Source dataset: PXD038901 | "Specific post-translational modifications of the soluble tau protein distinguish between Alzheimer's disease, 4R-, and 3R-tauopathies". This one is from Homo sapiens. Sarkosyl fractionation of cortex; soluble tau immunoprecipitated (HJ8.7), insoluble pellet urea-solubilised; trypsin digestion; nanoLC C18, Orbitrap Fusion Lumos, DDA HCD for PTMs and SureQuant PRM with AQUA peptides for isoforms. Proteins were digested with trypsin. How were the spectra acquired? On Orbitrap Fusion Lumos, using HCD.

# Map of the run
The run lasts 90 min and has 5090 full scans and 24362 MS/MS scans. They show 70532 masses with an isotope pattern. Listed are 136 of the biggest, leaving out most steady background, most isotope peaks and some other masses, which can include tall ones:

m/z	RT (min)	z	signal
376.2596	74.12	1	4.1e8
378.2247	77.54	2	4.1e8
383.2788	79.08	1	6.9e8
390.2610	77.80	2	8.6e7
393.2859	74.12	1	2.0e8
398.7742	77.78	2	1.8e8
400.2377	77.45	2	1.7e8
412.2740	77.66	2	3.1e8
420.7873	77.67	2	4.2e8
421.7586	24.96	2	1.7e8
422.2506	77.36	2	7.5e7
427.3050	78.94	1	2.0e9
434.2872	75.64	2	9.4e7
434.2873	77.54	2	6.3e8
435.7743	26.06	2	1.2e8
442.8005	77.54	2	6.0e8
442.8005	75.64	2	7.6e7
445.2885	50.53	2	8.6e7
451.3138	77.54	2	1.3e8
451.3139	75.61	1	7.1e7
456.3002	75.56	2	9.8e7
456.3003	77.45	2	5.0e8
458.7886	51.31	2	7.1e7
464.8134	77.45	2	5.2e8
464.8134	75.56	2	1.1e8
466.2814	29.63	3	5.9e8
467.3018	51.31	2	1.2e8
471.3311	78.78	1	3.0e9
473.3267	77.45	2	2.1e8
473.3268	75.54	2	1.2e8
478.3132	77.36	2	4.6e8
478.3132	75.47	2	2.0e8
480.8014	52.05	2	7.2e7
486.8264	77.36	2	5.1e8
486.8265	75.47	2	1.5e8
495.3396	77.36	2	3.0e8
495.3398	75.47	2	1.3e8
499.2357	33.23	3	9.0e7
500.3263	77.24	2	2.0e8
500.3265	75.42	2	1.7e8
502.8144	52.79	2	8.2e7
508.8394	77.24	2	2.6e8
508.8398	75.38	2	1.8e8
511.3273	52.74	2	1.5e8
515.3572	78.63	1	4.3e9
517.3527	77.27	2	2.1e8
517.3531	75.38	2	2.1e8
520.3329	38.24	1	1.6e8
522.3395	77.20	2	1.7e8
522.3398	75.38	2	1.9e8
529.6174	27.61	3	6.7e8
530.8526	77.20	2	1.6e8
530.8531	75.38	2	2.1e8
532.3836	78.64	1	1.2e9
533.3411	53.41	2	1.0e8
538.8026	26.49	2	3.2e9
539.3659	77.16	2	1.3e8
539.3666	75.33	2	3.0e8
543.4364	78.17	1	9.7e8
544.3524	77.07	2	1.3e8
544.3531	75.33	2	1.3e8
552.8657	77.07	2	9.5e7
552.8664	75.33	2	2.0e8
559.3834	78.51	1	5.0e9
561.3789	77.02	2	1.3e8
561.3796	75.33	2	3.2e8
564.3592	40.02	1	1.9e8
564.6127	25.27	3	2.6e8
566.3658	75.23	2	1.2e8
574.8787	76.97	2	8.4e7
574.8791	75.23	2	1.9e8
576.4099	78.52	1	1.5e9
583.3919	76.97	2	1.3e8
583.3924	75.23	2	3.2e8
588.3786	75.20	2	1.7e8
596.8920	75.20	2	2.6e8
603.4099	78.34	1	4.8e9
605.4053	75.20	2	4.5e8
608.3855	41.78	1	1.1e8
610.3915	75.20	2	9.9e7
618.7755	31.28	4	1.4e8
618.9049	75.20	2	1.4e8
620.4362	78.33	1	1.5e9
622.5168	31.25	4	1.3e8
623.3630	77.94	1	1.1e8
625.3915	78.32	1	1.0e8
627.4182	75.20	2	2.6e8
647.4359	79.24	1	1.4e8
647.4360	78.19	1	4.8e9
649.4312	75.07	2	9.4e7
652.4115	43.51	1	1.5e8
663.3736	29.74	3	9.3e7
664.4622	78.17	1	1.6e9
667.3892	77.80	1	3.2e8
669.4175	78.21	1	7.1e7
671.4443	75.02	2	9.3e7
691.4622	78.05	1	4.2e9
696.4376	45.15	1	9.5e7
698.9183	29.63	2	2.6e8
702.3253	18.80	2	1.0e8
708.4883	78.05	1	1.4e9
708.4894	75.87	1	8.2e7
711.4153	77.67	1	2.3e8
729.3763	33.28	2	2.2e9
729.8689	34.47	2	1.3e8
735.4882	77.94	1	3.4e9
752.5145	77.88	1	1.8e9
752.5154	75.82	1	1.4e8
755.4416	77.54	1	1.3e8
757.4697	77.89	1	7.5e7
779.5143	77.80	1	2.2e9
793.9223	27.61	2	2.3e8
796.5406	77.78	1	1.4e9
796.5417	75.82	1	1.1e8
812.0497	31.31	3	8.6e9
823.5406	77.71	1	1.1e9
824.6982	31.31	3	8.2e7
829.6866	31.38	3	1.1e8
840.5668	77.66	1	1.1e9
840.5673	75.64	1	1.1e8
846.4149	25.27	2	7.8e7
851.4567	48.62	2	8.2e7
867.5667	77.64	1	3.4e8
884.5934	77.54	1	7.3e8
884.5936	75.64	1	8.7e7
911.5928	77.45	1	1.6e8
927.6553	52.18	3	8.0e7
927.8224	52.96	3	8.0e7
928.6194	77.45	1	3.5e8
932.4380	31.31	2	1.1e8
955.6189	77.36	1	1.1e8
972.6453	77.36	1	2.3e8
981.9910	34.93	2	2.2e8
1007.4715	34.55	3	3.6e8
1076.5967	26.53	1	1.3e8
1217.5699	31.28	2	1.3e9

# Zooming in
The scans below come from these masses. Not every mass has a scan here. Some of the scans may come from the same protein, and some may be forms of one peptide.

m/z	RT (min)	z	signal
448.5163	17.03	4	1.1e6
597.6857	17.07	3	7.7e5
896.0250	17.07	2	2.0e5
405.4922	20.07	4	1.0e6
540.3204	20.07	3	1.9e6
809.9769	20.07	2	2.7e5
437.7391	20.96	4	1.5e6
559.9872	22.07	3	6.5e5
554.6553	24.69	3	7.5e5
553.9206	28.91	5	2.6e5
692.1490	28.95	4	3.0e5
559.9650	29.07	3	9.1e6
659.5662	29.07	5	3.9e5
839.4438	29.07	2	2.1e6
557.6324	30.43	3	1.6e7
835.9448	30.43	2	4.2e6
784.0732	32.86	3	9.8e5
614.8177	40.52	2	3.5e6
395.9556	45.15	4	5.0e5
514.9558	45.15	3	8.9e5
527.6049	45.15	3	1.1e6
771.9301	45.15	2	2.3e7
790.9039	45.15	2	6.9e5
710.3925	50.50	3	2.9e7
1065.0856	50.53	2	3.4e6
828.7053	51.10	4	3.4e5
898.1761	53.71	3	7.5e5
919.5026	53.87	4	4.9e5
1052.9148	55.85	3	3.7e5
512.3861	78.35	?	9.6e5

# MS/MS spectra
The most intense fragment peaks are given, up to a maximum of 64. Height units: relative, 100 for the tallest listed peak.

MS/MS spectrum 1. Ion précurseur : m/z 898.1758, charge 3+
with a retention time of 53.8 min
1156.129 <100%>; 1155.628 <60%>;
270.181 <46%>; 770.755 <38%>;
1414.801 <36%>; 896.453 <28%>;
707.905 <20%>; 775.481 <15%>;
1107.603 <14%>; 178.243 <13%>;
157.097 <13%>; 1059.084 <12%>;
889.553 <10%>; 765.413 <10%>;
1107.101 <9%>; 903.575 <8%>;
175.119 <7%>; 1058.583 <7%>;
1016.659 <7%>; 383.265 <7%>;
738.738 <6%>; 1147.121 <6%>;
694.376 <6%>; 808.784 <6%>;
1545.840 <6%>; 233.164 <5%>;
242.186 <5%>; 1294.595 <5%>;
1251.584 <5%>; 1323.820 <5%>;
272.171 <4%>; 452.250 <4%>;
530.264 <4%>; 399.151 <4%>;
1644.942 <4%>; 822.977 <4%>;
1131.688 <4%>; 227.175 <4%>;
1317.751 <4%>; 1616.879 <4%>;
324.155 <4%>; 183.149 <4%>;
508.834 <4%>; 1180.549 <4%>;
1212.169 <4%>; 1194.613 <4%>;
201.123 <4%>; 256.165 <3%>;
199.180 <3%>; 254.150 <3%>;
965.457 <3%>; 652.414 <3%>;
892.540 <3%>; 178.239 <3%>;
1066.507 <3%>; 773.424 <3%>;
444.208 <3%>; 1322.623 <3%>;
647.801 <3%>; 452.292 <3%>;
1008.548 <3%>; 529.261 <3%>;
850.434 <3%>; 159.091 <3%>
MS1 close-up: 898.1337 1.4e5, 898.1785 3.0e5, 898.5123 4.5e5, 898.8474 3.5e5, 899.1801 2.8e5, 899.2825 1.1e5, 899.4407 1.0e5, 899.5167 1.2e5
Matched peaks:
m/z 175.12: y1 +R
m/z 775.48: y6
m/z 903.58: y7 +K
m/z 452.29: y7++
m/z 1016.66: y8 +L
m/z 508.83: y8++
m/z 1131.69: y9 +D
m/z 1317.75: y11 +GE
m/z 1414.80: y12 +P
m/z 707.91: y12++
m/z 1545.84: y13 +M
m/z 773.42: y13++
m/z 1616.88: y14 +A
m/z 1058.58: y18++
m/z 1107.10: y19++ +P
m/z 1155.63: y20++ +P
m/z 770.76: y20+++
m/z 1212.17: y21++ +L
m/z 157.10: b1 +[+43.0058]-I
m/z 270.18: b2 +I
m/z 383.27: b3 +L
m/z 1147.12: y20-NH3++
m/z 242.19: a2
m/z 199.18: internal-IL-CO
m/z 227.18: internal-IL
m/z 324.16: internal-PPE
m/z 399.15: internal-PGED
m/z 452.25: internal-PPEK
m/z 694.38: internal-PPEKEL
m/z 1059.08: y18++ isotope
m/z 1107.60: y19++ isotope
m/z 1156.13: y20++ isotope
Peptide call: [+43.0058]-IILPPEKELAMPGEDLKFNLILR
Confidence: 0.90
Alternative assignments: nothing close
Protein: Elongation factor Tu, mitochondrial (TUFM, P49411)

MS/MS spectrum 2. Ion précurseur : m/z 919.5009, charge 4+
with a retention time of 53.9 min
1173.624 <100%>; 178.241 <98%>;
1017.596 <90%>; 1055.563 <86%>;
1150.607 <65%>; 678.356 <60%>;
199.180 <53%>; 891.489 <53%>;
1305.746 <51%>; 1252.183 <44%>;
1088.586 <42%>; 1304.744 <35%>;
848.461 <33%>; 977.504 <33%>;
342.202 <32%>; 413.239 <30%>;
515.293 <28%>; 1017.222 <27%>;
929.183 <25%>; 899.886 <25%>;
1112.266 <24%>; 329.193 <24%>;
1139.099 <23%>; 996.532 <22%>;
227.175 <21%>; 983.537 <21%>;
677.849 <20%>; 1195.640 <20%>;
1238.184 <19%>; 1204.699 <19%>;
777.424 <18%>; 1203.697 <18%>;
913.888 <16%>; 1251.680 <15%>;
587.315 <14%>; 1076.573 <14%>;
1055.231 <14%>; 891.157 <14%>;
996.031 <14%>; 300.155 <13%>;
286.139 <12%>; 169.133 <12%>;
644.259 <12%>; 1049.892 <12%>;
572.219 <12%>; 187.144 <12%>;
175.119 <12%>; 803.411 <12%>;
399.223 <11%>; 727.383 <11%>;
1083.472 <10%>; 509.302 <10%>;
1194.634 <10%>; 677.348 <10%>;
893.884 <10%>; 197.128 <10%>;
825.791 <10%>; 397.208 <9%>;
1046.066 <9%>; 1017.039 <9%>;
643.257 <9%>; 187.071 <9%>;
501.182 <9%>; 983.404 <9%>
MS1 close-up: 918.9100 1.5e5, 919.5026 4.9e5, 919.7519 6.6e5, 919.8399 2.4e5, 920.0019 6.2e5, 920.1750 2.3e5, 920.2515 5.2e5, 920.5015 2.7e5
Matched peaks:
m/z 175.12: y1 +R
m/z 329.19: y3 +PG
m/z 515.29: y5 +SV
m/z 678.36: y6 +Y
m/z 777.42: y7 +V
m/z 848.46: y8 +A
m/z 977.50: y9 +E
m/z 1076.57: y10 +V
m/z 1173.62: y11 +P
m/z 587.32: y11++
m/z 891.16: y24+++
m/z 1055.23: y28+++
m/z 227.18: b2 +LL
m/z 342.20: b3 +D
m/z 413.24: b4 +A
m/z 1251.68: b22++
m/z 199.18: a2
m/z 286.14: internal-DAV
m/z 300.16: internal-LDA
m/z 397.21: internal-PVEA
m/z 399.22: internal-LDAV
Peptide call: LLDAVDTYIPVPARDLEKPFLLPVEAVYSVPGR plus a sodium ion in place of a proton (+21.982 Da), site not determined
Confidence: 0.40
Alternative assignments: nothing close
Protein: Elongation factor Tu, mitochondrial (TUFM, P49411), if the peptide is right

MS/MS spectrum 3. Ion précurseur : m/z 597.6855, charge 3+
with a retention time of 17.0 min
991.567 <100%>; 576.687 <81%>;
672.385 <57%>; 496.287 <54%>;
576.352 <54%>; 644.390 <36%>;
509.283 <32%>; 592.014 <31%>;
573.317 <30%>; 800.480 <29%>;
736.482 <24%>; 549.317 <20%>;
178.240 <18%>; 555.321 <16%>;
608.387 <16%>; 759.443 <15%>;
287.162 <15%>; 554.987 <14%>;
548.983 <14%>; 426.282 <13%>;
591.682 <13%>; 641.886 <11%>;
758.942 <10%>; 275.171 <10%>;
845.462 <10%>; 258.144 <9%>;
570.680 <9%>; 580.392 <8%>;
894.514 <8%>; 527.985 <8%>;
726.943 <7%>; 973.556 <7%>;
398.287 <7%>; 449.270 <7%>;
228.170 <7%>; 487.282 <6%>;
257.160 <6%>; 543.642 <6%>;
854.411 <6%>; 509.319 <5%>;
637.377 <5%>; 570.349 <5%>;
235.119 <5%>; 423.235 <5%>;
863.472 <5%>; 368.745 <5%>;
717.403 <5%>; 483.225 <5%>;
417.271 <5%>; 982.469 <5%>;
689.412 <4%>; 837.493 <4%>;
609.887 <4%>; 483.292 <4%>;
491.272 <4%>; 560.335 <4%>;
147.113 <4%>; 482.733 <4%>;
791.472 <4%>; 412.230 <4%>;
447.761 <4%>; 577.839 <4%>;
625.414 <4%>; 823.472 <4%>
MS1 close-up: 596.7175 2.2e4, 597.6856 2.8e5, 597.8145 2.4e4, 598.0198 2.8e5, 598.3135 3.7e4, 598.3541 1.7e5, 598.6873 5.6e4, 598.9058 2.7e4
Matched peaks:
m/z 147.11: y1 +K
m/z 275.17: y2 +Q
m/z 412.23: y3 +H
m/z 509.28: y4 +P
m/z 637.38: y5 +K
m/z 837.49: y7 +SI
m/z 894.51: y8 +G
m/z 447.76: y8++
m/z 991.57: y9 +P
m/z 496.29: y9++
m/z 560.34: y10++ +K
m/z 426.28: b4
m/z 573.32: b5 +M[+15.9949]
m/z 287.16: b5++
m/z 672.39: b6 +V
m/z 800.48: b7 +K
m/z 449.27: b8++ +P
m/z 577.84: b11++ +GSI
m/z 641.89: b12++ +K
m/z 758.94: b14++ +PH
m/z 257.16: y2-H2O
m/z 258.14: y2-NH3
m/z 491.27: y4-H2O
m/z 973.56: y9-H2O
m/z 487.28: y9-H2O++
m/z 509.32: b5-CH4SO
m/z 608.39: b6-CH4SO
m/z 736.48: b7-CH4SO
m/z 398.29: a4
m/z 644.39: a6
m/z 576.35: precursor-CH4SO+++
m/z 591.68: precursor-H2O+++
m/z 592.01: precursor-NH3+++
m/z 228.17: internal-VK
m/z 235.12: internal-PH
m/z 483.29: internal-PGSIK
m/z 576.69: precursor-CH4SO+++ isotope
m/z 759.44: b14++ isotope
Peptide call: RGLVM[+15.9949]VKPGSIKPHQK
Confidence: 0.99
Alternative assignments: nothing close
Protein: Elongation factor Tu, mitochondrial (TUFM, P49411)

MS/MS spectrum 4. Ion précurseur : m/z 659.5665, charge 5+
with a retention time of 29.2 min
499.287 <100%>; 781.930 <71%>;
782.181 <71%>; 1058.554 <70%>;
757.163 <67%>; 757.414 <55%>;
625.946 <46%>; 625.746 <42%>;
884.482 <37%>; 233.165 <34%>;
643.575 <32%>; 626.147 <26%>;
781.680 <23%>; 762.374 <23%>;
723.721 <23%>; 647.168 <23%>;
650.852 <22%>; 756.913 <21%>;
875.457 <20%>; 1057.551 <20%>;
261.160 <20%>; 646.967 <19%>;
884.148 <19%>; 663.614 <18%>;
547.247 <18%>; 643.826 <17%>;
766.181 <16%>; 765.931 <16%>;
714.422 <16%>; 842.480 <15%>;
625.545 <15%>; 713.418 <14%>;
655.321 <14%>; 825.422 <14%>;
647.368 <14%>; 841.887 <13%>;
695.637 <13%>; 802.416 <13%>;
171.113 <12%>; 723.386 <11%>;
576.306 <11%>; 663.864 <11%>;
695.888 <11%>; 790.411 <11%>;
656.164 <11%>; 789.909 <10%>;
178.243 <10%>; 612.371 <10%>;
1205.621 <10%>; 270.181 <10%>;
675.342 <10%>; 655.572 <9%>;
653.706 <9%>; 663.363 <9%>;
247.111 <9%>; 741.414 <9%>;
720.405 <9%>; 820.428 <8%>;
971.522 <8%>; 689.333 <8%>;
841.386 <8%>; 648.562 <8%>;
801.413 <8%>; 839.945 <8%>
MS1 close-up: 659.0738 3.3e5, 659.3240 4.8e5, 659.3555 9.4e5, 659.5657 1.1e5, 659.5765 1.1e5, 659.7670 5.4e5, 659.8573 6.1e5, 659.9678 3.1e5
Matched peaks:
m/z 547.25: y5
m/z 675.34: y6 +K
m/z 762.37: y7 +S
m/z 875.46: y8 +L
m/z 576.31: y10++ +YI
m/z 789.91: y14++
m/z 723.39: y19+++
m/z 884.15: y24+++
m/z 625.55: y28^5
m/z 171.11: b2 +GL
m/z 270.18: b3 +V
m/z 971.52: y9-NH3
m/z 656.16: precursor-NH3^5
m/z 625.75: y28^5 isotope
m/z 625.95: y28^5 2nd isotope
m/z 626.15: y28^5 3rd isotope
m/z 723.72: y19+++ isotope
m/z 790.41: y14++ isotope
m/z 884.48: y24+++ isotope
Peptide call: GLVM[+15.9949]VKPGSIKPHQKVEAQVYILSKEEGGR
Confidence: 0.90
Alternative assignments: nothing close
Protein: Elongation factor Tu, mitochondrial (TUFM, P49411)

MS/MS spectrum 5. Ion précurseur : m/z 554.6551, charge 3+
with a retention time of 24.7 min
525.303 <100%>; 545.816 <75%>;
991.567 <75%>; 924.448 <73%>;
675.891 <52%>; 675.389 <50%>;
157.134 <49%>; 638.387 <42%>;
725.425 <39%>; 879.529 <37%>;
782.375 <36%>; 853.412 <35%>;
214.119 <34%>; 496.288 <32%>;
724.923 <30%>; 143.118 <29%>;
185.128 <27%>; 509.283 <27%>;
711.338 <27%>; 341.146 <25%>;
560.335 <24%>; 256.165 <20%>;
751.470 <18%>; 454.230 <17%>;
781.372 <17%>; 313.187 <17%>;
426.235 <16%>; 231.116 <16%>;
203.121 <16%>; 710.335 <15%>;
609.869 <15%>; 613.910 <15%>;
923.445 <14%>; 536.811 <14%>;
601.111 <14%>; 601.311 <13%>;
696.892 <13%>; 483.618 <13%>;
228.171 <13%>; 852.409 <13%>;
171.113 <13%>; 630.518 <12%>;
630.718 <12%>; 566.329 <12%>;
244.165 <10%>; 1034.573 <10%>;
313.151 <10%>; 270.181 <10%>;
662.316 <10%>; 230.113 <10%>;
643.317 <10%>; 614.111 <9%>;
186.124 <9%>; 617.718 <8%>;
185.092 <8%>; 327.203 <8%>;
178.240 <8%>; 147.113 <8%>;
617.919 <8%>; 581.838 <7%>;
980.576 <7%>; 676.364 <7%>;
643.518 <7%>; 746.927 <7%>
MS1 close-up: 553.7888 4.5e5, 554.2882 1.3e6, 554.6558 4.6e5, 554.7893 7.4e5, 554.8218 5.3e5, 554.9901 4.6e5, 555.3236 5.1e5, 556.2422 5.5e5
Against scan 3, this peptide measures about 129.09 Da lighter. Recurring here: scan 3's y1, y4, y9, y9++ and y10++.
Matched peaks:
m/z 147.11: y1 +K
m/z 509.28: y4 +PHQ
m/z 991.57: y9
m/z 496.29: y9++
m/z 560.34: y10++ +K
m/z 609.87: y11++ +V
m/z 675.39: y12++ +M
m/z 724.92: y13++ +V
m/z 483.62: y13+++
m/z 214.12: b2 +[+43.0058]-GL
m/z 313.19: b3 +V
m/z 186.12: a2
m/z 675.89: y12++ isotope
m/z 725.43: y13++ isotope
Peptide call: [+43.0058]-GLVMVKPGSIKPHQK
Confidence: 0.65
Alternative assignments: nothing close
Protein: Elongation factor Tu, mitochondrial (TUFM, P49411), if the peptide is right

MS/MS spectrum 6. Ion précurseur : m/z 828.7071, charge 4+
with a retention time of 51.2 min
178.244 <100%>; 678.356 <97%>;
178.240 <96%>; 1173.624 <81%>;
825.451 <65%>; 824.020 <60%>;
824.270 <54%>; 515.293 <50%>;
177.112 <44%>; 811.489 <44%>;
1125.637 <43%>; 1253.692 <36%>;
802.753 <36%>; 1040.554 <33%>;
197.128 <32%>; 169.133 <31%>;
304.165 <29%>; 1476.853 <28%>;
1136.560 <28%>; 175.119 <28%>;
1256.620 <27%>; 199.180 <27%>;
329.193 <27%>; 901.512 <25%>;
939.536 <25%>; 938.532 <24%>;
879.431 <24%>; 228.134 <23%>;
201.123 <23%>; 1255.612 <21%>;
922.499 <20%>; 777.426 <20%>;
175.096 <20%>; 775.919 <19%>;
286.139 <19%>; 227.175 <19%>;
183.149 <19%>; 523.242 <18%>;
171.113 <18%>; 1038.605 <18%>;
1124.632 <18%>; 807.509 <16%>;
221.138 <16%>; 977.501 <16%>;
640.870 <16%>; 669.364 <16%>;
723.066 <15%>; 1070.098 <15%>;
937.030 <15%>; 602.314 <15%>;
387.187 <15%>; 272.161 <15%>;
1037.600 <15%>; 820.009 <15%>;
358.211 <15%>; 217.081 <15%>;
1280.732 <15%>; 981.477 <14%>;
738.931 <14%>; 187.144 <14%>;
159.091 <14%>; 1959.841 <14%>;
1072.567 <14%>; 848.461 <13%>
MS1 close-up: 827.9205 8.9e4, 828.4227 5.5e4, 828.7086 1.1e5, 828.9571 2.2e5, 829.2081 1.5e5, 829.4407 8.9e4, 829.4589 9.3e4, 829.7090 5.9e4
Matched peaks:
m/z 175.12: y1 +R
m/z 329.19: y3 +PG
m/z 515.29: y5 +SV
m/z 678.36: y6 +Y
m/z 777.43: y7 +V
m/z 848.46: y8 +A
m/z 977.50: y9 +E
m/z 1173.62: y11 +PV
m/z 171.11: b2 +AV
m/z 286.14: b3 +D
m/z 387.19: b4 +T
m/z 1070.10: b19++
m/z 358.21: internal-PFL
Peptide call: AVDTYIPVPARDLEKPFLLPVEAVYSVPGR
Confidence: 0.90
Alternative assignments: nothing close
Protein: Elongation factor Tu, mitochondrial (TUFM, P49411)

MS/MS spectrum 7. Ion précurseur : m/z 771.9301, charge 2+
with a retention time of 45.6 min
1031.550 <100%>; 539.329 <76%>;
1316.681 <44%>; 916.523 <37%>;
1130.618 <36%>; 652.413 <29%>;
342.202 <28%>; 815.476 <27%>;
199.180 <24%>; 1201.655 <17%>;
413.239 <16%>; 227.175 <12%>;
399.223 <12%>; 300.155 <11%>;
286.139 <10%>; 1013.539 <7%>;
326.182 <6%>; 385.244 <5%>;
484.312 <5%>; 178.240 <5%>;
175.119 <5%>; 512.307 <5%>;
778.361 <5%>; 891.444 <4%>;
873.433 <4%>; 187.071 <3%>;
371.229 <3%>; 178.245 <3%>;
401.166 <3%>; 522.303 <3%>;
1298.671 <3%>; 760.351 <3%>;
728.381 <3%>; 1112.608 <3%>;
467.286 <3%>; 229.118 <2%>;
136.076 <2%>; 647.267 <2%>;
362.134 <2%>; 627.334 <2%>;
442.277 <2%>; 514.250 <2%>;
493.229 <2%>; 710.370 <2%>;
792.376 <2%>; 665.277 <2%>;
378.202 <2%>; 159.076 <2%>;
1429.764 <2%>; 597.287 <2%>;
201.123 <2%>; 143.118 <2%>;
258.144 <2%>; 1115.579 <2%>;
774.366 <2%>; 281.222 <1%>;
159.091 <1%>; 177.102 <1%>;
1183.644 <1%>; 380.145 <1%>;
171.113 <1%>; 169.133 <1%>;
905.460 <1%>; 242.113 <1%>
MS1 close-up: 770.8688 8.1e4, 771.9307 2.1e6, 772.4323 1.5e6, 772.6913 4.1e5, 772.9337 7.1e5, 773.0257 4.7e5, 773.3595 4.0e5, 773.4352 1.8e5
Matched peaks:
m/z 175.12: y1 +R
m/z 442.28: y4 +VPA
m/z 539.33: y5 +P
m/z 652.41: y6 +I
m/z 815.48: y7 +Y
m/z 916.52: y8 +T
m/z 1031.55: y9 +D
m/z 1130.62: y10 +V
m/z 1201.66: y11 +A
m/z 1316.68: y12 +D
m/z 1429.76: y13 +L
m/z 227.18: b2 +LL
m/z 342.20: b3 +D
m/z 413.24: b4 +A
m/z 512.31: b5 +V
m/z 627.33: b6 +D
m/z 728.38: b7 +T
m/z 891.44: b8 +Y
m/z 326.18: y3-NH3
m/z 522.30: y5-NH3
m/z 1013.54: y9-H2O
m/z 1112.61: y10-H2O
m/z 1183.64: y11-H2O
m/z 1298.67: y12-H2O
m/z 710.37: b7-H2O
m/z 873.43: b8-H2O
m/z 199.18: a2
m/z 385.24: a4
m/z 484.31: a5
m/z 143.12: internal-AV-CO
m/z 159.08: internal-DA-CO
m/z 171.11: internal-AV
m/z 187.07: internal-DA
m/z 201.12: internal-LD-CO
m/z 229.12: internal-LD
m/z 286.14: internal-DAV
m/z 300.16: internal-LDA
m/z 362.13: internal-DTY-H2O
m/z 378.20: internal-TYI
m/z 380.15: internal-DTY
m/z 399.22: internal-LDAV
m/z 401.17: internal-DAVD
m/z 493.23: internal-DTYI
m/z 136.08: immonium Y
Peptide call: LLDAVDTYIPVPAR
Confidence: 0.99
Alternative assignments: nothing close
Protein: Elongation factor Tu, mitochondrial (TUFM, P49411)

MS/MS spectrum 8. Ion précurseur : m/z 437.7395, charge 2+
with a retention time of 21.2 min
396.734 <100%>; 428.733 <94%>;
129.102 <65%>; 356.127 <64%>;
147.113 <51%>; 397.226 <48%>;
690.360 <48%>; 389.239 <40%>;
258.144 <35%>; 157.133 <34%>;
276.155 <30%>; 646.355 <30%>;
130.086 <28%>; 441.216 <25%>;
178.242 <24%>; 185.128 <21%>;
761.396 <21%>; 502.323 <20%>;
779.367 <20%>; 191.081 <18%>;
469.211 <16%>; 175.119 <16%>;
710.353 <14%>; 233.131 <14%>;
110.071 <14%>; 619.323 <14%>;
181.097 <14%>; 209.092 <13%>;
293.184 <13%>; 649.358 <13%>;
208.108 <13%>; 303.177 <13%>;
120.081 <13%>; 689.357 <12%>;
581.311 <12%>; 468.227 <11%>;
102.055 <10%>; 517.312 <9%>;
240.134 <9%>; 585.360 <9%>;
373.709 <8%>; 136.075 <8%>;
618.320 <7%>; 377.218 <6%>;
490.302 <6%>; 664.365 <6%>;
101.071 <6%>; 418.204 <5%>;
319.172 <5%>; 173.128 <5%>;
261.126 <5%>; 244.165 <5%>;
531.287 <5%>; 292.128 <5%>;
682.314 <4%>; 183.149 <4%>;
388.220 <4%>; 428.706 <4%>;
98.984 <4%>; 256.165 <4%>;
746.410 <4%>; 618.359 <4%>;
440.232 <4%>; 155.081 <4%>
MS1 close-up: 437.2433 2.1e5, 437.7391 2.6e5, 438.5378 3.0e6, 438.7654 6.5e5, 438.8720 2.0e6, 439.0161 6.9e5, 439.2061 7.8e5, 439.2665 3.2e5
Matched peaks:
m/z 147.11: y1 +K
m/z 276.16: y2 +E
m/z 389.24: y3 +L
m/z 502.32: y4 +I
m/z 649.36: y5 +M[+15.9949]
m/z 746.41: y6 +P
m/z 373.71: y6++
m/z 129.10: y1-H2O
m/z 130.09: y1-NH3
m/z 258.14: y2-H2O
m/z 585.36: y5-CH4SO
m/z 208.11: b2-H2O
m/z 209.09: b2-NH3
m/z 356.13: b3-NH3
m/z 468.23: b4-H2O
m/z 469.21: b4-NH3
m/z 581.31: b5-H2O
m/z 664.37: b6-CH4SO
m/z 710.35: b6-H2O
m/z 101.07: a1
m/z 428.73: precursor-H2O++
m/z 102.06: immonium E
Peptide call: QPM[+15.9949]ILEK
Confidence: 0.99
Alternative assignments: nothing close
Protein: Elongation factor Tu, mitochondrial (TUFM, P49411)

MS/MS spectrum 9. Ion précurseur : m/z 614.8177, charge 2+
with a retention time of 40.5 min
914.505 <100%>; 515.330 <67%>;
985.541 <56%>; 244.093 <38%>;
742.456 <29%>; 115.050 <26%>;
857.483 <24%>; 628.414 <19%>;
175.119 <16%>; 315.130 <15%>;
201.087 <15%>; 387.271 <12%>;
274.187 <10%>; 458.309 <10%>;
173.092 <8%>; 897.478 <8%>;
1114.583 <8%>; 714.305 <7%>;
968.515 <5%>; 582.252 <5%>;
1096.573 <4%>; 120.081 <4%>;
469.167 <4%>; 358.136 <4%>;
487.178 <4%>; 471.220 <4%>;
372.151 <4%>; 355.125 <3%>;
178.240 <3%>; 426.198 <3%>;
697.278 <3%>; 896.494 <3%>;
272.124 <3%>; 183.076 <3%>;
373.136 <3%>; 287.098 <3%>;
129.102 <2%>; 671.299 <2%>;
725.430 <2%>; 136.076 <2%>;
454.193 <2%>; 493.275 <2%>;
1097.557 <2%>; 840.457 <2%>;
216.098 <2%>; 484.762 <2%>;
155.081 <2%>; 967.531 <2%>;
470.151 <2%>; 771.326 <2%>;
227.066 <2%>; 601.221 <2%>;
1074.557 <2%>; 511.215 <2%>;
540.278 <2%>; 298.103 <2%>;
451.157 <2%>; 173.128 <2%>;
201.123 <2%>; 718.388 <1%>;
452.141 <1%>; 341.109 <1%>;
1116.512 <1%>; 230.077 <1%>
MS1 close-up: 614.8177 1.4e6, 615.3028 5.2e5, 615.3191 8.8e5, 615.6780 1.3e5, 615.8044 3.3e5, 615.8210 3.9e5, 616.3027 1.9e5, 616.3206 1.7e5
Matched peaks:
m/z 175.12: y1 +R
m/z 274.19: y2 +V
m/z 387.27: y3 +L
m/z 458.31: y4 +A
m/z 515.33: y5 +G
m/z 628.41: y6 +L
m/z 742.46: y7 +N
m/z 857.48: y8 +D
m/z 914.51: y9 +G
m/z 985.54: y10 +A
m/z 493.28: y10++
m/z 1114.58: y11 +E
m/z 115.05: b1 +[+43.0058]-A
m/z 244.09: b2 +E
m/z 315.13: b3 +A
m/z 372.15: b4 +G
m/z 487.18: b5 +D
m/z 601.22: b6 +N
m/z 714.31: b7 +L
m/z 771.33: b8 +G
m/z 725.43: y7-NH3
m/z 840.46: y8-NH3
m/z 896.49: y9-H2O
m/z 897.48: y9-NH3
m/z 967.53: y10-H2O
m/z 968.52: y10-NH3
m/z 484.76: y10-NH3++
m/z 1096.57: y11-H2O
m/z 1097.56: y11-NH3
m/z 469.17: b5-H2O
m/z 697.28: b7-NH3
m/z 216.10: a2
m/z 173.09: internal-EA-CO
m/z 183.08: internal-EA-H2O
m/z 201.09: internal-EA
m/z 230.08: internal-DN
m/z 287.10: internal-GDN
m/z 358.14: internal-AGDN
m/z 373.14: internal-EAGD
Peptide call: [+43.0058]-AEAGDNLGALVR
Confidence: 0.45
Alternative assignments: nothing close
Protein: Elongation factor Tu, mitochondrial (TUFM, P49411), if the peptide is right

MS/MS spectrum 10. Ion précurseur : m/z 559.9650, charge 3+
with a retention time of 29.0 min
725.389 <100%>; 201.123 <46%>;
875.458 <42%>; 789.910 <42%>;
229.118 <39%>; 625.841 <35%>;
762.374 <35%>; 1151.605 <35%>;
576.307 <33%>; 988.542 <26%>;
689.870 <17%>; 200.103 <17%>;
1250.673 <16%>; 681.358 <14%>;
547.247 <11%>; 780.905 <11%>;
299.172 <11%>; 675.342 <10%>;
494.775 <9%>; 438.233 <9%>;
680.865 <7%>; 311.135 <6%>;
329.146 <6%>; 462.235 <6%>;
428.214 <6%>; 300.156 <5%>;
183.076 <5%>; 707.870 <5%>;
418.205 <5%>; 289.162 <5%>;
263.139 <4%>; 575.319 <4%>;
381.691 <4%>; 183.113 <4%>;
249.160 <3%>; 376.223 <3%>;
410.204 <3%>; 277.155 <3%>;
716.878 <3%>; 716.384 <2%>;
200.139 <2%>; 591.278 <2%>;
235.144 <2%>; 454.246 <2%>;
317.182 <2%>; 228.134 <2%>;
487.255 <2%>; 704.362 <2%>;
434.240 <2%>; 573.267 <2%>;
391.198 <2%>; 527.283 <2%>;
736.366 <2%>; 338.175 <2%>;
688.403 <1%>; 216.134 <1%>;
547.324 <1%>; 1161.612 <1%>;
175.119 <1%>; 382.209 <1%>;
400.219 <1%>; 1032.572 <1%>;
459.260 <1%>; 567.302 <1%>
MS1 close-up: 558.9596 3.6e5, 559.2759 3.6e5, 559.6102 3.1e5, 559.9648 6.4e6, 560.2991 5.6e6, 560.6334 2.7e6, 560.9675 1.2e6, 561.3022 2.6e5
Relative to scan 4, this peptide measures about 1615.92 Da lighter. Shared peaks include scan 4's y5, y6, y7, y8, y10++ and y14++.
Matched peaks:
m/z 175.12: y1 +R
m/z 289.16: y3 +GG
m/z 418.21: y4 +E
m/z 547.25: y5 +E
m/z 675.34: y6 +K
m/z 338.18: y6++
m/z 762.37: y7 +S
m/z 381.69: y7++
m/z 875.46: y8 +L
m/z 438.23: y8++
m/z 988.54: y9 +I
m/z 494.78: y9++
m/z 1151.61: y10 +Y
m/z 576.31: y10++
m/z 1250.67: y11 +V
m/z 625.84: y11++
m/z 689.87: y12++ +Q
m/z 725.39: y13++ +A
m/z 789.91: y14++ +E
m/z 229.12: b2 +VE
m/z 300.16: b3 +A
m/z 428.21: b4 +Q
m/z 527.28: b5 +V
m/z 567.30: y10-H2O++
m/z 680.87: y12-H2O++
m/z 681.36: y12-NH3++
m/z 716.38: y13-H2O++
m/z 716.88: y13-NH3++
m/z 780.91: y14-H2O++
m/z 410.20: b4-H2O
m/z 201.12: a2
m/z 400.22: a4
m/z 200.10: internal-AQ
m/z 200.14: internal-QV-CO
m/z 216.13: internal-SK
m/z 228.13: internal-QV
m/z 235.14: internal-VY-CO
m/z 249.16: internal-YI-CO
m/z 263.14: internal-VY
m/z 277.16: internal-YI
m/z 299.17: internal-AQV
m/z 311.14: internal-EAQ-H2O
m/z 329.15: internal-EAQ
m/z 376.22: internal-VYI
m/z 391.20: internal-QVY
m/z 462.24: internal-AQVY
Peptide call: VEAQVYILSKEEGGR
Confidence: 0.99
Alternative assignments: nothing close
Protein: Elongation factor Tu, mitochondrial (TUFM, P49411)

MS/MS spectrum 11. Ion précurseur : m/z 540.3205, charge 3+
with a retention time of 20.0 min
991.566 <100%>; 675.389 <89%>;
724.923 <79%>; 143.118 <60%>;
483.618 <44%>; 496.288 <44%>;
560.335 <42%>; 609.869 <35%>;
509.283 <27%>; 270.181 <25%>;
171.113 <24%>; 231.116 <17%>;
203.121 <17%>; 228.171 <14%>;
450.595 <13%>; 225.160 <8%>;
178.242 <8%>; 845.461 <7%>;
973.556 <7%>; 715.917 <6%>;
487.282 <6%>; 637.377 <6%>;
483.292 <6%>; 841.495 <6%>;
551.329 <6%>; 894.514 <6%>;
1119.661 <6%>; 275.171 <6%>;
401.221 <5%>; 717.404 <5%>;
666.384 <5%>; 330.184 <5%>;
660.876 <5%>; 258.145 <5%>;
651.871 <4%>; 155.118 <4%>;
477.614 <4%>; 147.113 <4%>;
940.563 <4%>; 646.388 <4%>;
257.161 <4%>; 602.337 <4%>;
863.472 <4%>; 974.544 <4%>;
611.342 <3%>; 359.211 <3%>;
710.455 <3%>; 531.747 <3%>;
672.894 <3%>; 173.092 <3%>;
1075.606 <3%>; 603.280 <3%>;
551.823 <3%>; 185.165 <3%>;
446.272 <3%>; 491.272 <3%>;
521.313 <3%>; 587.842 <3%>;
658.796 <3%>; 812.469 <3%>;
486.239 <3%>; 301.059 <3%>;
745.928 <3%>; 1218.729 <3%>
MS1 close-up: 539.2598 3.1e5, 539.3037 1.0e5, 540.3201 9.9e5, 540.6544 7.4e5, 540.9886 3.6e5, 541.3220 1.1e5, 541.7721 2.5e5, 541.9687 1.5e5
Compared with scan 3, this peptide measures about 172.09 Da lighter. Recurring here: that scan's y1, y2, y4, y5, y8, y9, y9++ and y10++. Shifted by that mass, divided by the ion's charge: scan 3's b5 to 401.22 (b4 here), b14++ to 672.89 (b13++ here).
Matched peaks:
m/z 147.11: y1 +K
m/z 275.17: y2 +Q
m/z 509.28: y4 +PH
m/z 637.38: y5 +K
m/z 894.51: y8 +GSI
m/z 991.57: y9 +P
m/z 496.29: y9++
m/z 1119.66: y10 +K
m/z 560.34: y10++
m/z 1218.73: y11 +V
m/z 609.87: y11++
m/z 675.39: y12++ +M
m/z 450.60: y12+++
m/z 724.92: y13++ +V
m/z 483.62: y13+++
m/z 521.31: y14+++ +L
m/z 171.11: b2 +GL
m/z 270.18: b3 +V
m/z 401.22: b4 +M
m/z 672.89: b13++
m/z 257.16: y2-H2O
m/z 258.15: y2-NH3
m/z 491.27: y4-H2O
m/z 973.56: y9-H2O
m/z 974.54: y9-NH3
m/z 487.28: y9-H2O++
m/z 551.33: y10-H2O++
m/z 551.82: y10-NH3++
m/z 666.38: y12-H2O++
m/z 715.92: y13-H2O++
m/z 143.12: a2
m/z 203.12: internal-VM-CO
m/z 228.17: internal-VK
m/z 231.12: internal-VM
m/z 330.18: internal-VMV
m/z 359.21: internal-MVK
m/z 483.29: internal-PGSIK
Peptide call: GLVMVKPGSIKPHQK
Confidence: 0.99
Alternative assignments: nothing close
Protein: Elongation factor Tu, mitochondrial (TUFM, P49411)

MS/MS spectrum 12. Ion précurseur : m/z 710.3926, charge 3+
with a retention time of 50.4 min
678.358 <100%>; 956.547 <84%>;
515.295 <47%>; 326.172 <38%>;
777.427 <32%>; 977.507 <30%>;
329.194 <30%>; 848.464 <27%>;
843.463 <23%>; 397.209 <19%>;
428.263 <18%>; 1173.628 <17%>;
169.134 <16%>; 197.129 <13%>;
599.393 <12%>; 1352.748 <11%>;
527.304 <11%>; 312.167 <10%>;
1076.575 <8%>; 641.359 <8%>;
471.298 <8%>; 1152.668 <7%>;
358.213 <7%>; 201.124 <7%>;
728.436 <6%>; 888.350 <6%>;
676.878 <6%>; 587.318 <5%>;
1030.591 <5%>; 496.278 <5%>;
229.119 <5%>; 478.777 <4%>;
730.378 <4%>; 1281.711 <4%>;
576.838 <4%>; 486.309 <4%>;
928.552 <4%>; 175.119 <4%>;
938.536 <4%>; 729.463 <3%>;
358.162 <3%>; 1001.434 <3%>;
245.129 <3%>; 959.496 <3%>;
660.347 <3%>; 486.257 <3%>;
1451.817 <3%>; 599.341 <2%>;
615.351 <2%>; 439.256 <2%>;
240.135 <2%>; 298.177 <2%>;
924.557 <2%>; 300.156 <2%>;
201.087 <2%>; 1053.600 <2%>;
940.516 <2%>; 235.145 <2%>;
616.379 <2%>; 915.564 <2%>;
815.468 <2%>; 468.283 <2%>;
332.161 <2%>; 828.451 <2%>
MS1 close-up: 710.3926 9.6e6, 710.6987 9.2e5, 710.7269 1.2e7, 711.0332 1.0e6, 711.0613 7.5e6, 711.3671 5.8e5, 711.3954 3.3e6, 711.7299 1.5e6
Relative to scan 6, the neutral mass is about 1182.64 Da lighter. Recurring here: scan 6's y1, y3, y5, y6, y7, y8, y9 and y11. Shifted by that mass, divided by the ion's charge: that scan's b19++ to 478.78 (b8++ here).
Matched peaks:
m/z 175.12: y1 +R
m/z 329.19: y3 +PG
m/z 428.26: y4 +V
m/z 515.30: y5 +S
m/z 678.36: y6 +Y
m/z 777.43: y7 +V
m/z 848.46: y8 +A
m/z 977.51: y9 +E
m/z 1076.58: y10 +V
m/z 1173.63: y11 +P
m/z 587.32: y11++
m/z 229.12: b2 +DL
m/z 358.16: b3 +E
m/z 486.26: b4 +K
m/z 730.38: b6 +PF
m/z 843.46: b7 +L
m/z 956.55: b8 +L
m/z 478.78: b8++
m/z 1053.60: b9 +P
m/z 527.30: b9++
m/z 1152.67: b10 +V
m/z 576.84: b10++
m/z 1281.71: b11 +E
m/z 641.36: b11++
m/z 1352.75: b12 +A
m/z 676.88: b12++
m/z 1451.82: b13 +V
m/z 312.17: y3-NH3
m/z 660.35: y6-H2O
m/z 959.50: y9-H2O
m/z 938.54: b8-H2O
m/z 940.52: b17-H2O++
m/z 201.12: a2
m/z 815.47: a7
m/z 928.55: a8
m/z 169.13: internal-PV-CO
m/z 197.13: internal-PV
m/z 201.09: internal-EA
m/z 245.13: internal-PF
m/z 300.16: internal-VEA
m/z 326.17: internal-PVE
m/z 358.21: internal-PFL
m/z 397.21: internal-PVEA
m/z 439.26: internal-LPVE
m/z 468.28: internal-LEKP
m/z 471.30: internal-PFLL
m/z 486.31: internal-KPFL
m/z 496.28: internal-PVEAV
Peptide call: DLEKPFLLPVEAVYSVPGR
Confidence: 0.99
Alternative assignments: nothing close
Protein: Elongation factor Tu, mitochondrial (TUFM, P49411)

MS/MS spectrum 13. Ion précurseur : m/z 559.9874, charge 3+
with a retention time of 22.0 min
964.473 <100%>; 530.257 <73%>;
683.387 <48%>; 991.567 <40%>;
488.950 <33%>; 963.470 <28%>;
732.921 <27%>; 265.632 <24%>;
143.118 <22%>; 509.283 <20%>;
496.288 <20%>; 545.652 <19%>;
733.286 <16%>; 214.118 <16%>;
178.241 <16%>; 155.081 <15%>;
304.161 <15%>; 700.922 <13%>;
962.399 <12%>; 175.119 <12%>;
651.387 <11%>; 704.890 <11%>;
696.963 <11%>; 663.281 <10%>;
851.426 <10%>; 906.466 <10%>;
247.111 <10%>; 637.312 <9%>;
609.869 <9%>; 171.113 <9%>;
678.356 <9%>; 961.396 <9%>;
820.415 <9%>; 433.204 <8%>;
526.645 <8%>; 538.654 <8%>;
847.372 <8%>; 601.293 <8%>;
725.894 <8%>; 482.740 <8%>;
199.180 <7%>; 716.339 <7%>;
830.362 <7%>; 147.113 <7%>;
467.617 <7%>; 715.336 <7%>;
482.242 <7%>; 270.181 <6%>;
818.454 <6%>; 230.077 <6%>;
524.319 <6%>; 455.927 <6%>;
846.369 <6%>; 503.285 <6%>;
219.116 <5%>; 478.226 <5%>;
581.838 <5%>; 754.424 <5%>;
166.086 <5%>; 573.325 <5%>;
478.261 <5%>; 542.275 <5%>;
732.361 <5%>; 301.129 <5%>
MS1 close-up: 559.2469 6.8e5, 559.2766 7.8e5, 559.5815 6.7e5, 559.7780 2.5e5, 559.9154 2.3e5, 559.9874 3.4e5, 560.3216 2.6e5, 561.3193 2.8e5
Matched peaks:
m/z 147.11: y1 +K
m/z 509.28: y4 +PHQ
m/z 991.57: y9
m/z 496.29: y9++
m/z 609.87: y11++ +VK
m/z 683.39: y12++ +M[+15.9949]
m/z 455.93: y12+++
m/z 732.92: y13++ +V
m/z 488.95: y13+++
m/z 526.65: y14+++ +L
m/z 214.12: b2 +[+43.0058]-GL
m/z 651.39: y12-CH4SO++
m/z 700.92: y13-CH4SO++
m/z 538.65: precursor-CH4SO+++
Peptide call: [+43.0058]-GLVM[+15.9949]VKPGSIKPHQK
Confidence: 0.30
Alternative assignments: GLVM[+15.9949]VK[+43.0058]PGSIKPHQK - 0.05
The site of the modification is ambiguous.
Protein: Elongation factor Tu, mitochondrial (TUFM, P49411), if the peptide is right

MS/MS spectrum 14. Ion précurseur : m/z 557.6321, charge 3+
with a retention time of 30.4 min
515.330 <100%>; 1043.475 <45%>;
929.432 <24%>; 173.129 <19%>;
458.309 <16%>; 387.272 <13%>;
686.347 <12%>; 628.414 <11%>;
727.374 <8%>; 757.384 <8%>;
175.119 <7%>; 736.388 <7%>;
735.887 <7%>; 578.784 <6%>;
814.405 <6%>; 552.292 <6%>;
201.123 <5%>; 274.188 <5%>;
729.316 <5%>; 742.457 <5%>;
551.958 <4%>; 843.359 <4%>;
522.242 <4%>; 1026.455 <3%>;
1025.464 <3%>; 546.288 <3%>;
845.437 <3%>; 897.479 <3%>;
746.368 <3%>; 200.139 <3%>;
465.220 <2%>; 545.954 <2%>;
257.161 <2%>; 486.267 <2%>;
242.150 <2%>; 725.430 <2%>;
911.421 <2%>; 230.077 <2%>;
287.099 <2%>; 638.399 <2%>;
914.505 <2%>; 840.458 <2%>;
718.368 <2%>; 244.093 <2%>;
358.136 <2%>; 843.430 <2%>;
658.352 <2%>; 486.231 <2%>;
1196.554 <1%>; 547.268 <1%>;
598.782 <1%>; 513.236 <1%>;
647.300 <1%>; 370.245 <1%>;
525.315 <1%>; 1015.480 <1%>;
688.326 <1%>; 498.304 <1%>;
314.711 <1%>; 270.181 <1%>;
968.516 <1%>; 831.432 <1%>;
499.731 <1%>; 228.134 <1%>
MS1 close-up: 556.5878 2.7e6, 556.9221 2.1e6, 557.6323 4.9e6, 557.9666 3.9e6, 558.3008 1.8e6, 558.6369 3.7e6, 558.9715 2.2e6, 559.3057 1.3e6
Matched peaks:
m/z 175.12: y1 +R
m/z 274.19: y2 +V
m/z 387.27: y3 +L
m/z 458.31: y4 +A
m/z 515.33: y5 +G
m/z 628.41: y6 +L
m/z 314.71: y6++
m/z 742.46: y7 +N
m/z 914.51: y9 +GD
m/z 735.89: y14++
m/z 201.12: b2 +SL
m/z 486.27: b4 +ER
m/z 686.35: b6 +AE
m/z 757.38: b7 +A
m/z 814.41: b8 +G
m/z 929.43: b9 +D
m/z 465.22: b9++
m/z 1043.48: b10 +N
m/z 522.24: b10++
m/z 578.78: b11++ +L
m/z 257.16: y2-NH3
m/z 370.25: y3-NH3
m/z 498.30: y5-NH3
m/z 725.43: y7-NH3
m/z 840.46: y8-NH3
m/z 897.48: y9-NH3
m/z 968.52: y10-NH3
m/z 727.37: y14-NH3++
m/z 911.42: b9-H2O
m/z 1025.46: b10-H2O
m/z 1026.46: b10-NH3
m/z 513.24: b10-H2O++
m/z 1196.55: b12-NH3
m/z 598.78: b12-NH3++
m/z 173.13: a2
m/z 658.35: a6
m/z 1015.48: a10
m/z 551.96: precursor-NH3+++
m/z 200.14: internal-NL-CO
m/z 228.13: internal-NL
m/z 230.08: internal-DN
m/z 242.15: internal-LGA
m/z 244.09: internal-AGD
m/z 287.10: internal-GDN
m/z 358.14: internal-AGDN
m/z 486.23: internal-ERAE
m/z 552.29: precursor-NH3+++ isotope
m/z 736.39: y14++ isotope
Peptide call: SLERAEAGDNLGALVR
Confidence: 0.99
Alternative assignments: nothing close
Protein: Elongation factor Tu, mitochondrial (TUFM, P49411)

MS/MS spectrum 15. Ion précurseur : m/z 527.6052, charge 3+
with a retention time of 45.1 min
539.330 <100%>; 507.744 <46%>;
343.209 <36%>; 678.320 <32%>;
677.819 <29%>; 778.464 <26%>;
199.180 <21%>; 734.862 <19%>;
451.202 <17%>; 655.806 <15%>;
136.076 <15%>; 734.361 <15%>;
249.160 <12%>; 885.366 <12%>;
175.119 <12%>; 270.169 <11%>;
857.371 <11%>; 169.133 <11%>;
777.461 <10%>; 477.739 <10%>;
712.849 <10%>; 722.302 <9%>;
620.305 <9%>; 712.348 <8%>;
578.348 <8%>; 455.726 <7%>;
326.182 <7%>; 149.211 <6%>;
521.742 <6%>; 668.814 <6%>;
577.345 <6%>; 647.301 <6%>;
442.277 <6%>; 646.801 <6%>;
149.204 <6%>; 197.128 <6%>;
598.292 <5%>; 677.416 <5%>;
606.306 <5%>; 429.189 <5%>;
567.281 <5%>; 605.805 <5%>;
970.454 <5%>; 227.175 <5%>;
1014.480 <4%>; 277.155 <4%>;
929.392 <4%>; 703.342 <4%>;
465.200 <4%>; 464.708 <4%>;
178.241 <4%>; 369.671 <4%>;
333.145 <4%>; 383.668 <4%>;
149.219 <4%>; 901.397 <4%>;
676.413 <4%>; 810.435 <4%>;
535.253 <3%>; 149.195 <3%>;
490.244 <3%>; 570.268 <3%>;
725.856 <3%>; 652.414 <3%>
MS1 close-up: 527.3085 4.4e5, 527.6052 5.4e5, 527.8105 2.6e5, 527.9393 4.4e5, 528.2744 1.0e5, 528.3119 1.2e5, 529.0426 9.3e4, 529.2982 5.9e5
Relative to scan 7, this peptide measures about 37.95 Da heavier. Shared peaks include that scan's b2, y1, y4, y5 and y6. Shifted by that mass: that scan's b8 to 929.39.
Matched peaks:
m/z 175.12: y1 +R
m/z 343.21: y3 +PA
m/z 442.28: y4 +V
m/z 539.33: y5 +P
m/z 270.17: y5++
m/z 652.41: y6 +I
m/z 535.25: y9++ +D[+37.9469]TY
m/z 620.31: y11++ +AV
m/z 677.82: y12++ +D
m/z 734.36: y13++ +L
m/z 227.18: b2 +LL
m/z 929.39: b8
m/z 326.18: y3-NH3
m/z 668.81: y12-H2O++
m/z 199.18: a2
m/z 901.40: a8
m/z 169.13: internal-PV-CO
m/z 197.13: internal-PV
m/z 249.16: internal-YI-CO
m/z 277.16: internal-YI
m/z 136.08: immonium Y
m/z 678.32: y12++ isotope
m/z 734.86: y13++ isotope
Peptide call: LLDAVDTYIPVPAR plus a calcium ion in place of two protons (+37.947 Da), site not determined
Confidence: 0.90
Alternative assignments: nothing close
Protein: Elongation factor Tu, mitochondrial (TUFM, P49411)

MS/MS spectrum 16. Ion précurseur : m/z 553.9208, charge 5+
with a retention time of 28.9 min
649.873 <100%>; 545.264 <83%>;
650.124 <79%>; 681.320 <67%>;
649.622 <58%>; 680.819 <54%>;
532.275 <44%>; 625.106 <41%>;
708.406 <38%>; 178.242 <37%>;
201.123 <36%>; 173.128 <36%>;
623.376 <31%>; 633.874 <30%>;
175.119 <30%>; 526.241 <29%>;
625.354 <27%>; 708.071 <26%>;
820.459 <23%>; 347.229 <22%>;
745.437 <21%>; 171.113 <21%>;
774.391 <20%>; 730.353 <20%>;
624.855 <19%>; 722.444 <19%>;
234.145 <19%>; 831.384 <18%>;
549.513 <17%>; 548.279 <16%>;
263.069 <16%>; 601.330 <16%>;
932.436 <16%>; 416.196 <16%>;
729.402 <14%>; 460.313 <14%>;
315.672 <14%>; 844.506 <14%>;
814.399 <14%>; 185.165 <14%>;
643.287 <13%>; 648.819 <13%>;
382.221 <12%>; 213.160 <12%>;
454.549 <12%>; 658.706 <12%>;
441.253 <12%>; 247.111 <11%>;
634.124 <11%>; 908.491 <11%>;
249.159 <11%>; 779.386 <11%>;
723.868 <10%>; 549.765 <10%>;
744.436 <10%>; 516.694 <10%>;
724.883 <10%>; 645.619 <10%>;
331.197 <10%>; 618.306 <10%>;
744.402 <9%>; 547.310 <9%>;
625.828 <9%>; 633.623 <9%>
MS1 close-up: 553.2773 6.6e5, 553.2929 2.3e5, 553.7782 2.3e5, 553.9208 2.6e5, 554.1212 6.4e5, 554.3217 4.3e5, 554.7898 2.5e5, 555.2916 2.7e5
Against scan 4, this peptide measures about 528.23 Da lighter. Shared peaks include scan 4's b2. Moved by the same mass, divided by the ion's charge: that scan's y7 to 234.15 (y2 here), y8 to 347.23 (y3 here), y19+++ to 547.31 (y14+++ here), y24+++ to 708.07 (y19+++ here).
Matched peaks:
m/z 234.15: y2 +SK
m/z 347.23: y3 +L
m/z 460.31: y4 +I
m/z 623.38: y5 +Y
m/z 722.44: y6 +V
m/z 820.46: y14++
m/z 547.31: y14+++
m/z 708.07: y19+++
m/z 171.11: b2 +GL
m/z 708.41: y19+++ isotope
Peptide call: GLVM[+15.9949]VKPGSIKPHQKVEAQVYILSK
Confidence: 0.90
Alternative assignments: nothing close
Protein: Elongation factor Tu, mitochondrial (TUFM, P49411)

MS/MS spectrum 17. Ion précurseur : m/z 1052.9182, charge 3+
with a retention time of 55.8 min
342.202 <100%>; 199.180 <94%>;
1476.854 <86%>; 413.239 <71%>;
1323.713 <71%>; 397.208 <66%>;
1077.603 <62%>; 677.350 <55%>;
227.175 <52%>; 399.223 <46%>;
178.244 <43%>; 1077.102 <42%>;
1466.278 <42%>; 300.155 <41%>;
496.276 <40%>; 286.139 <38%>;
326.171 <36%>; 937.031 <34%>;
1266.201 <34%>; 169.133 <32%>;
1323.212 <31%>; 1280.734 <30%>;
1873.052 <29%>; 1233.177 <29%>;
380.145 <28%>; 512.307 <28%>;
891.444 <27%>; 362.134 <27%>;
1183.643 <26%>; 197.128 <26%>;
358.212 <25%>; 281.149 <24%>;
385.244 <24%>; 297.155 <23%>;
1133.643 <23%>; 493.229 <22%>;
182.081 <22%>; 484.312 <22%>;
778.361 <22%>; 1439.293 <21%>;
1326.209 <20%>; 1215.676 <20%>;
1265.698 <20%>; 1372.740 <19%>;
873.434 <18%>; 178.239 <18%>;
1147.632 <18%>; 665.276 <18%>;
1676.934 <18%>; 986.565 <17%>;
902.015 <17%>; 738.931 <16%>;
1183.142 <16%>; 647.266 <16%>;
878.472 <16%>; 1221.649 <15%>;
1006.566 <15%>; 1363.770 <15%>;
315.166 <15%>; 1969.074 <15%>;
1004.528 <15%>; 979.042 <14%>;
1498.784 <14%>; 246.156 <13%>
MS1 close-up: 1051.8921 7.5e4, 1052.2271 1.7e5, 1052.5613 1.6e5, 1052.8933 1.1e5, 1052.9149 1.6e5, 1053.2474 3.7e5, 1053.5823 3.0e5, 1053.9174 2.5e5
Against scan 7, the neutral mass is about 1613.89 Da heavier. Recurring here: scan 7's b2, b3, b4, b5 and b8.
Matched peaks:
m/z 182.08: y1 +Y
m/z 281.15: y2 +V
m/z 677.35: y6
m/z 1147.63: y10
m/z 979.04: y17++
m/z 1077.10: y19++ +PV
m/z 1133.64: y20++ +I
m/z 1265.70: y22++ +TY
m/z 1323.21: y23++ +D
m/z 1372.74: y24++ +V
m/z 227.18: b2 +LL
m/z 342.20: b3 +D
m/z 413.24: b4 +A
m/z 512.31: b5 +V
m/z 891.44: b8 +DTY
m/z 1004.53: b9 +I
m/z 873.43: b8-H2O
m/z 199.18: a2
m/z 385.24: a4
m/z 484.31: a5
m/z 286.14: internal-DAV
m/z 300.16: internal-LDA
m/z 326.17: internal-PVE
m/z 358.21: internal-PFL
m/z 362.13: internal-DTY-H2O
m/z 380.15: internal-DTY
m/z 397.21: internal-PVEA
m/z 399.22: internal-LDAV
m/z 493.23: internal-DTYI
m/z 496.28: internal-PVEAV
m/z 1077.60: y19++ isotope
m/z 1266.20: y22++ isotope
m/z 1323.71: y23++ isotope
Peptide call: LLDAVDTYIPVPARDLEKPFLLPVEAVY
Confidence: 0.90
Alternative assignments: nothing close
Protein: Elongation factor Tu, mitochondrial (TUFM, P49411)

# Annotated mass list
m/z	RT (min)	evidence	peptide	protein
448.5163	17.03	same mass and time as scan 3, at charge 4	RGLVM[+15.9949]VKPGSIKPHQK	TUFM
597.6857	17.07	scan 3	RGLVM[+15.9949]VKPGSIKPHQK	TUFM
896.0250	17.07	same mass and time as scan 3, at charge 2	RGLVM[+15.9949]VKPGSIKPHQK	TUFM
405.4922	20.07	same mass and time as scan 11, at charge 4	GLVMVKPGSIKPHQK	TUFM
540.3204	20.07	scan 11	GLVMVKPGSIKPHQK	TUFM
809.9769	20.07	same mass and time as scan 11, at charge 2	GLVMVKPGSIKPHQK	TUFM
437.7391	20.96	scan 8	QPM[+15.9949]ILEK	TUFM
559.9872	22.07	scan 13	[+43.0058]-GLVM[+15.9949]VKPGSIKPHQK (only a guess)	TUFM, if the peptide is right
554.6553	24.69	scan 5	[+43.0058]-GLVMVKPGSIKPHQK (uncertain)	TUFM, if the peptide is right
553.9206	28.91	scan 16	GLVM[+15.9949]VKPGSIKPHQKVEAQVYILSK	TUFM
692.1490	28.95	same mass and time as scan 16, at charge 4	GLVM[+15.9949]VKPGSIKPHQKVEAQVYILSK	TUFM
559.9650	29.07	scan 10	VEAQVYILSKEEGGR	TUFM
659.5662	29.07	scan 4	GLVM[+15.9949]VKPGSIKPHQKVEAQVYILSKEEGGR	TUFM
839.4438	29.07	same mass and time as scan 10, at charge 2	VEAQVYILSKEEGGR	TUFM
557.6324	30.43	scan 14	SLERAEAGDNLGALVR	TUFM
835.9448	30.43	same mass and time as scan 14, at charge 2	SLERAEAGDNLGALVR	TUFM
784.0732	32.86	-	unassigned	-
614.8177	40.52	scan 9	[+43.0058]-AEAGDNLGALVR (only a guess)	TUFM, if the peptide is right
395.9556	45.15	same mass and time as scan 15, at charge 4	LLDAVDTYIPVPAR + a calcium ion in place of two protons (+37.947 Da) (site open)	TUFM
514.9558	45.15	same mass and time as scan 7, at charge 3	LLDAVDTYIPVPAR	TUFM
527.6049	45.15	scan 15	LLDAVDTYIPVPAR, carrying a calcium ion in place of two protons (+37.947 Da) at an undetermined site	TUFM
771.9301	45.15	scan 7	LLDAVDTYIPVPAR	TUFM
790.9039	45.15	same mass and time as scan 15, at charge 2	LLDAVDTYIPVPAR plus a calcium ion in place of two protons (+37.947 Da), site not determined	TUFM
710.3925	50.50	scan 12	DLEKPFLLPVEAVYSVPGR	TUFM
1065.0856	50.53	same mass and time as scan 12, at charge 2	DLEKPFLLPVEAVYSVPGR	TUFM
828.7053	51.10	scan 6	AVDTYIPVPARDLEKPFLLPVEAVYSVPGR	TUFM
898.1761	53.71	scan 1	[+43.0058]-IILPPEKELAMPGEDLKFNLILR	TUFM
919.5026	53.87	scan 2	LLDAVDTYIPVPARDLEKPFLLPVEAVYSVPGR with a sodium ion in place of a proton (+21.982 Da) (unlocalised) (only a guess)	TUFM, if the peptide is right
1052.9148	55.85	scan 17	LLDAVDTYIPVPARDLEKPFLLPVEAVY	TUFM
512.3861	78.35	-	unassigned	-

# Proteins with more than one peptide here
- Scans 1, 3, 4, 6, 7, 8, 10, 11, 12, 14, 15, 16 and 17: 12 peptides of Elongation factor Tu, mitochondrial (TUFM, P49411). These scans cover residues 242-274, 315-330, 339-369 and 392-421 of its 455 residues. Scans 2, 5, 9 and 13 may belong here too.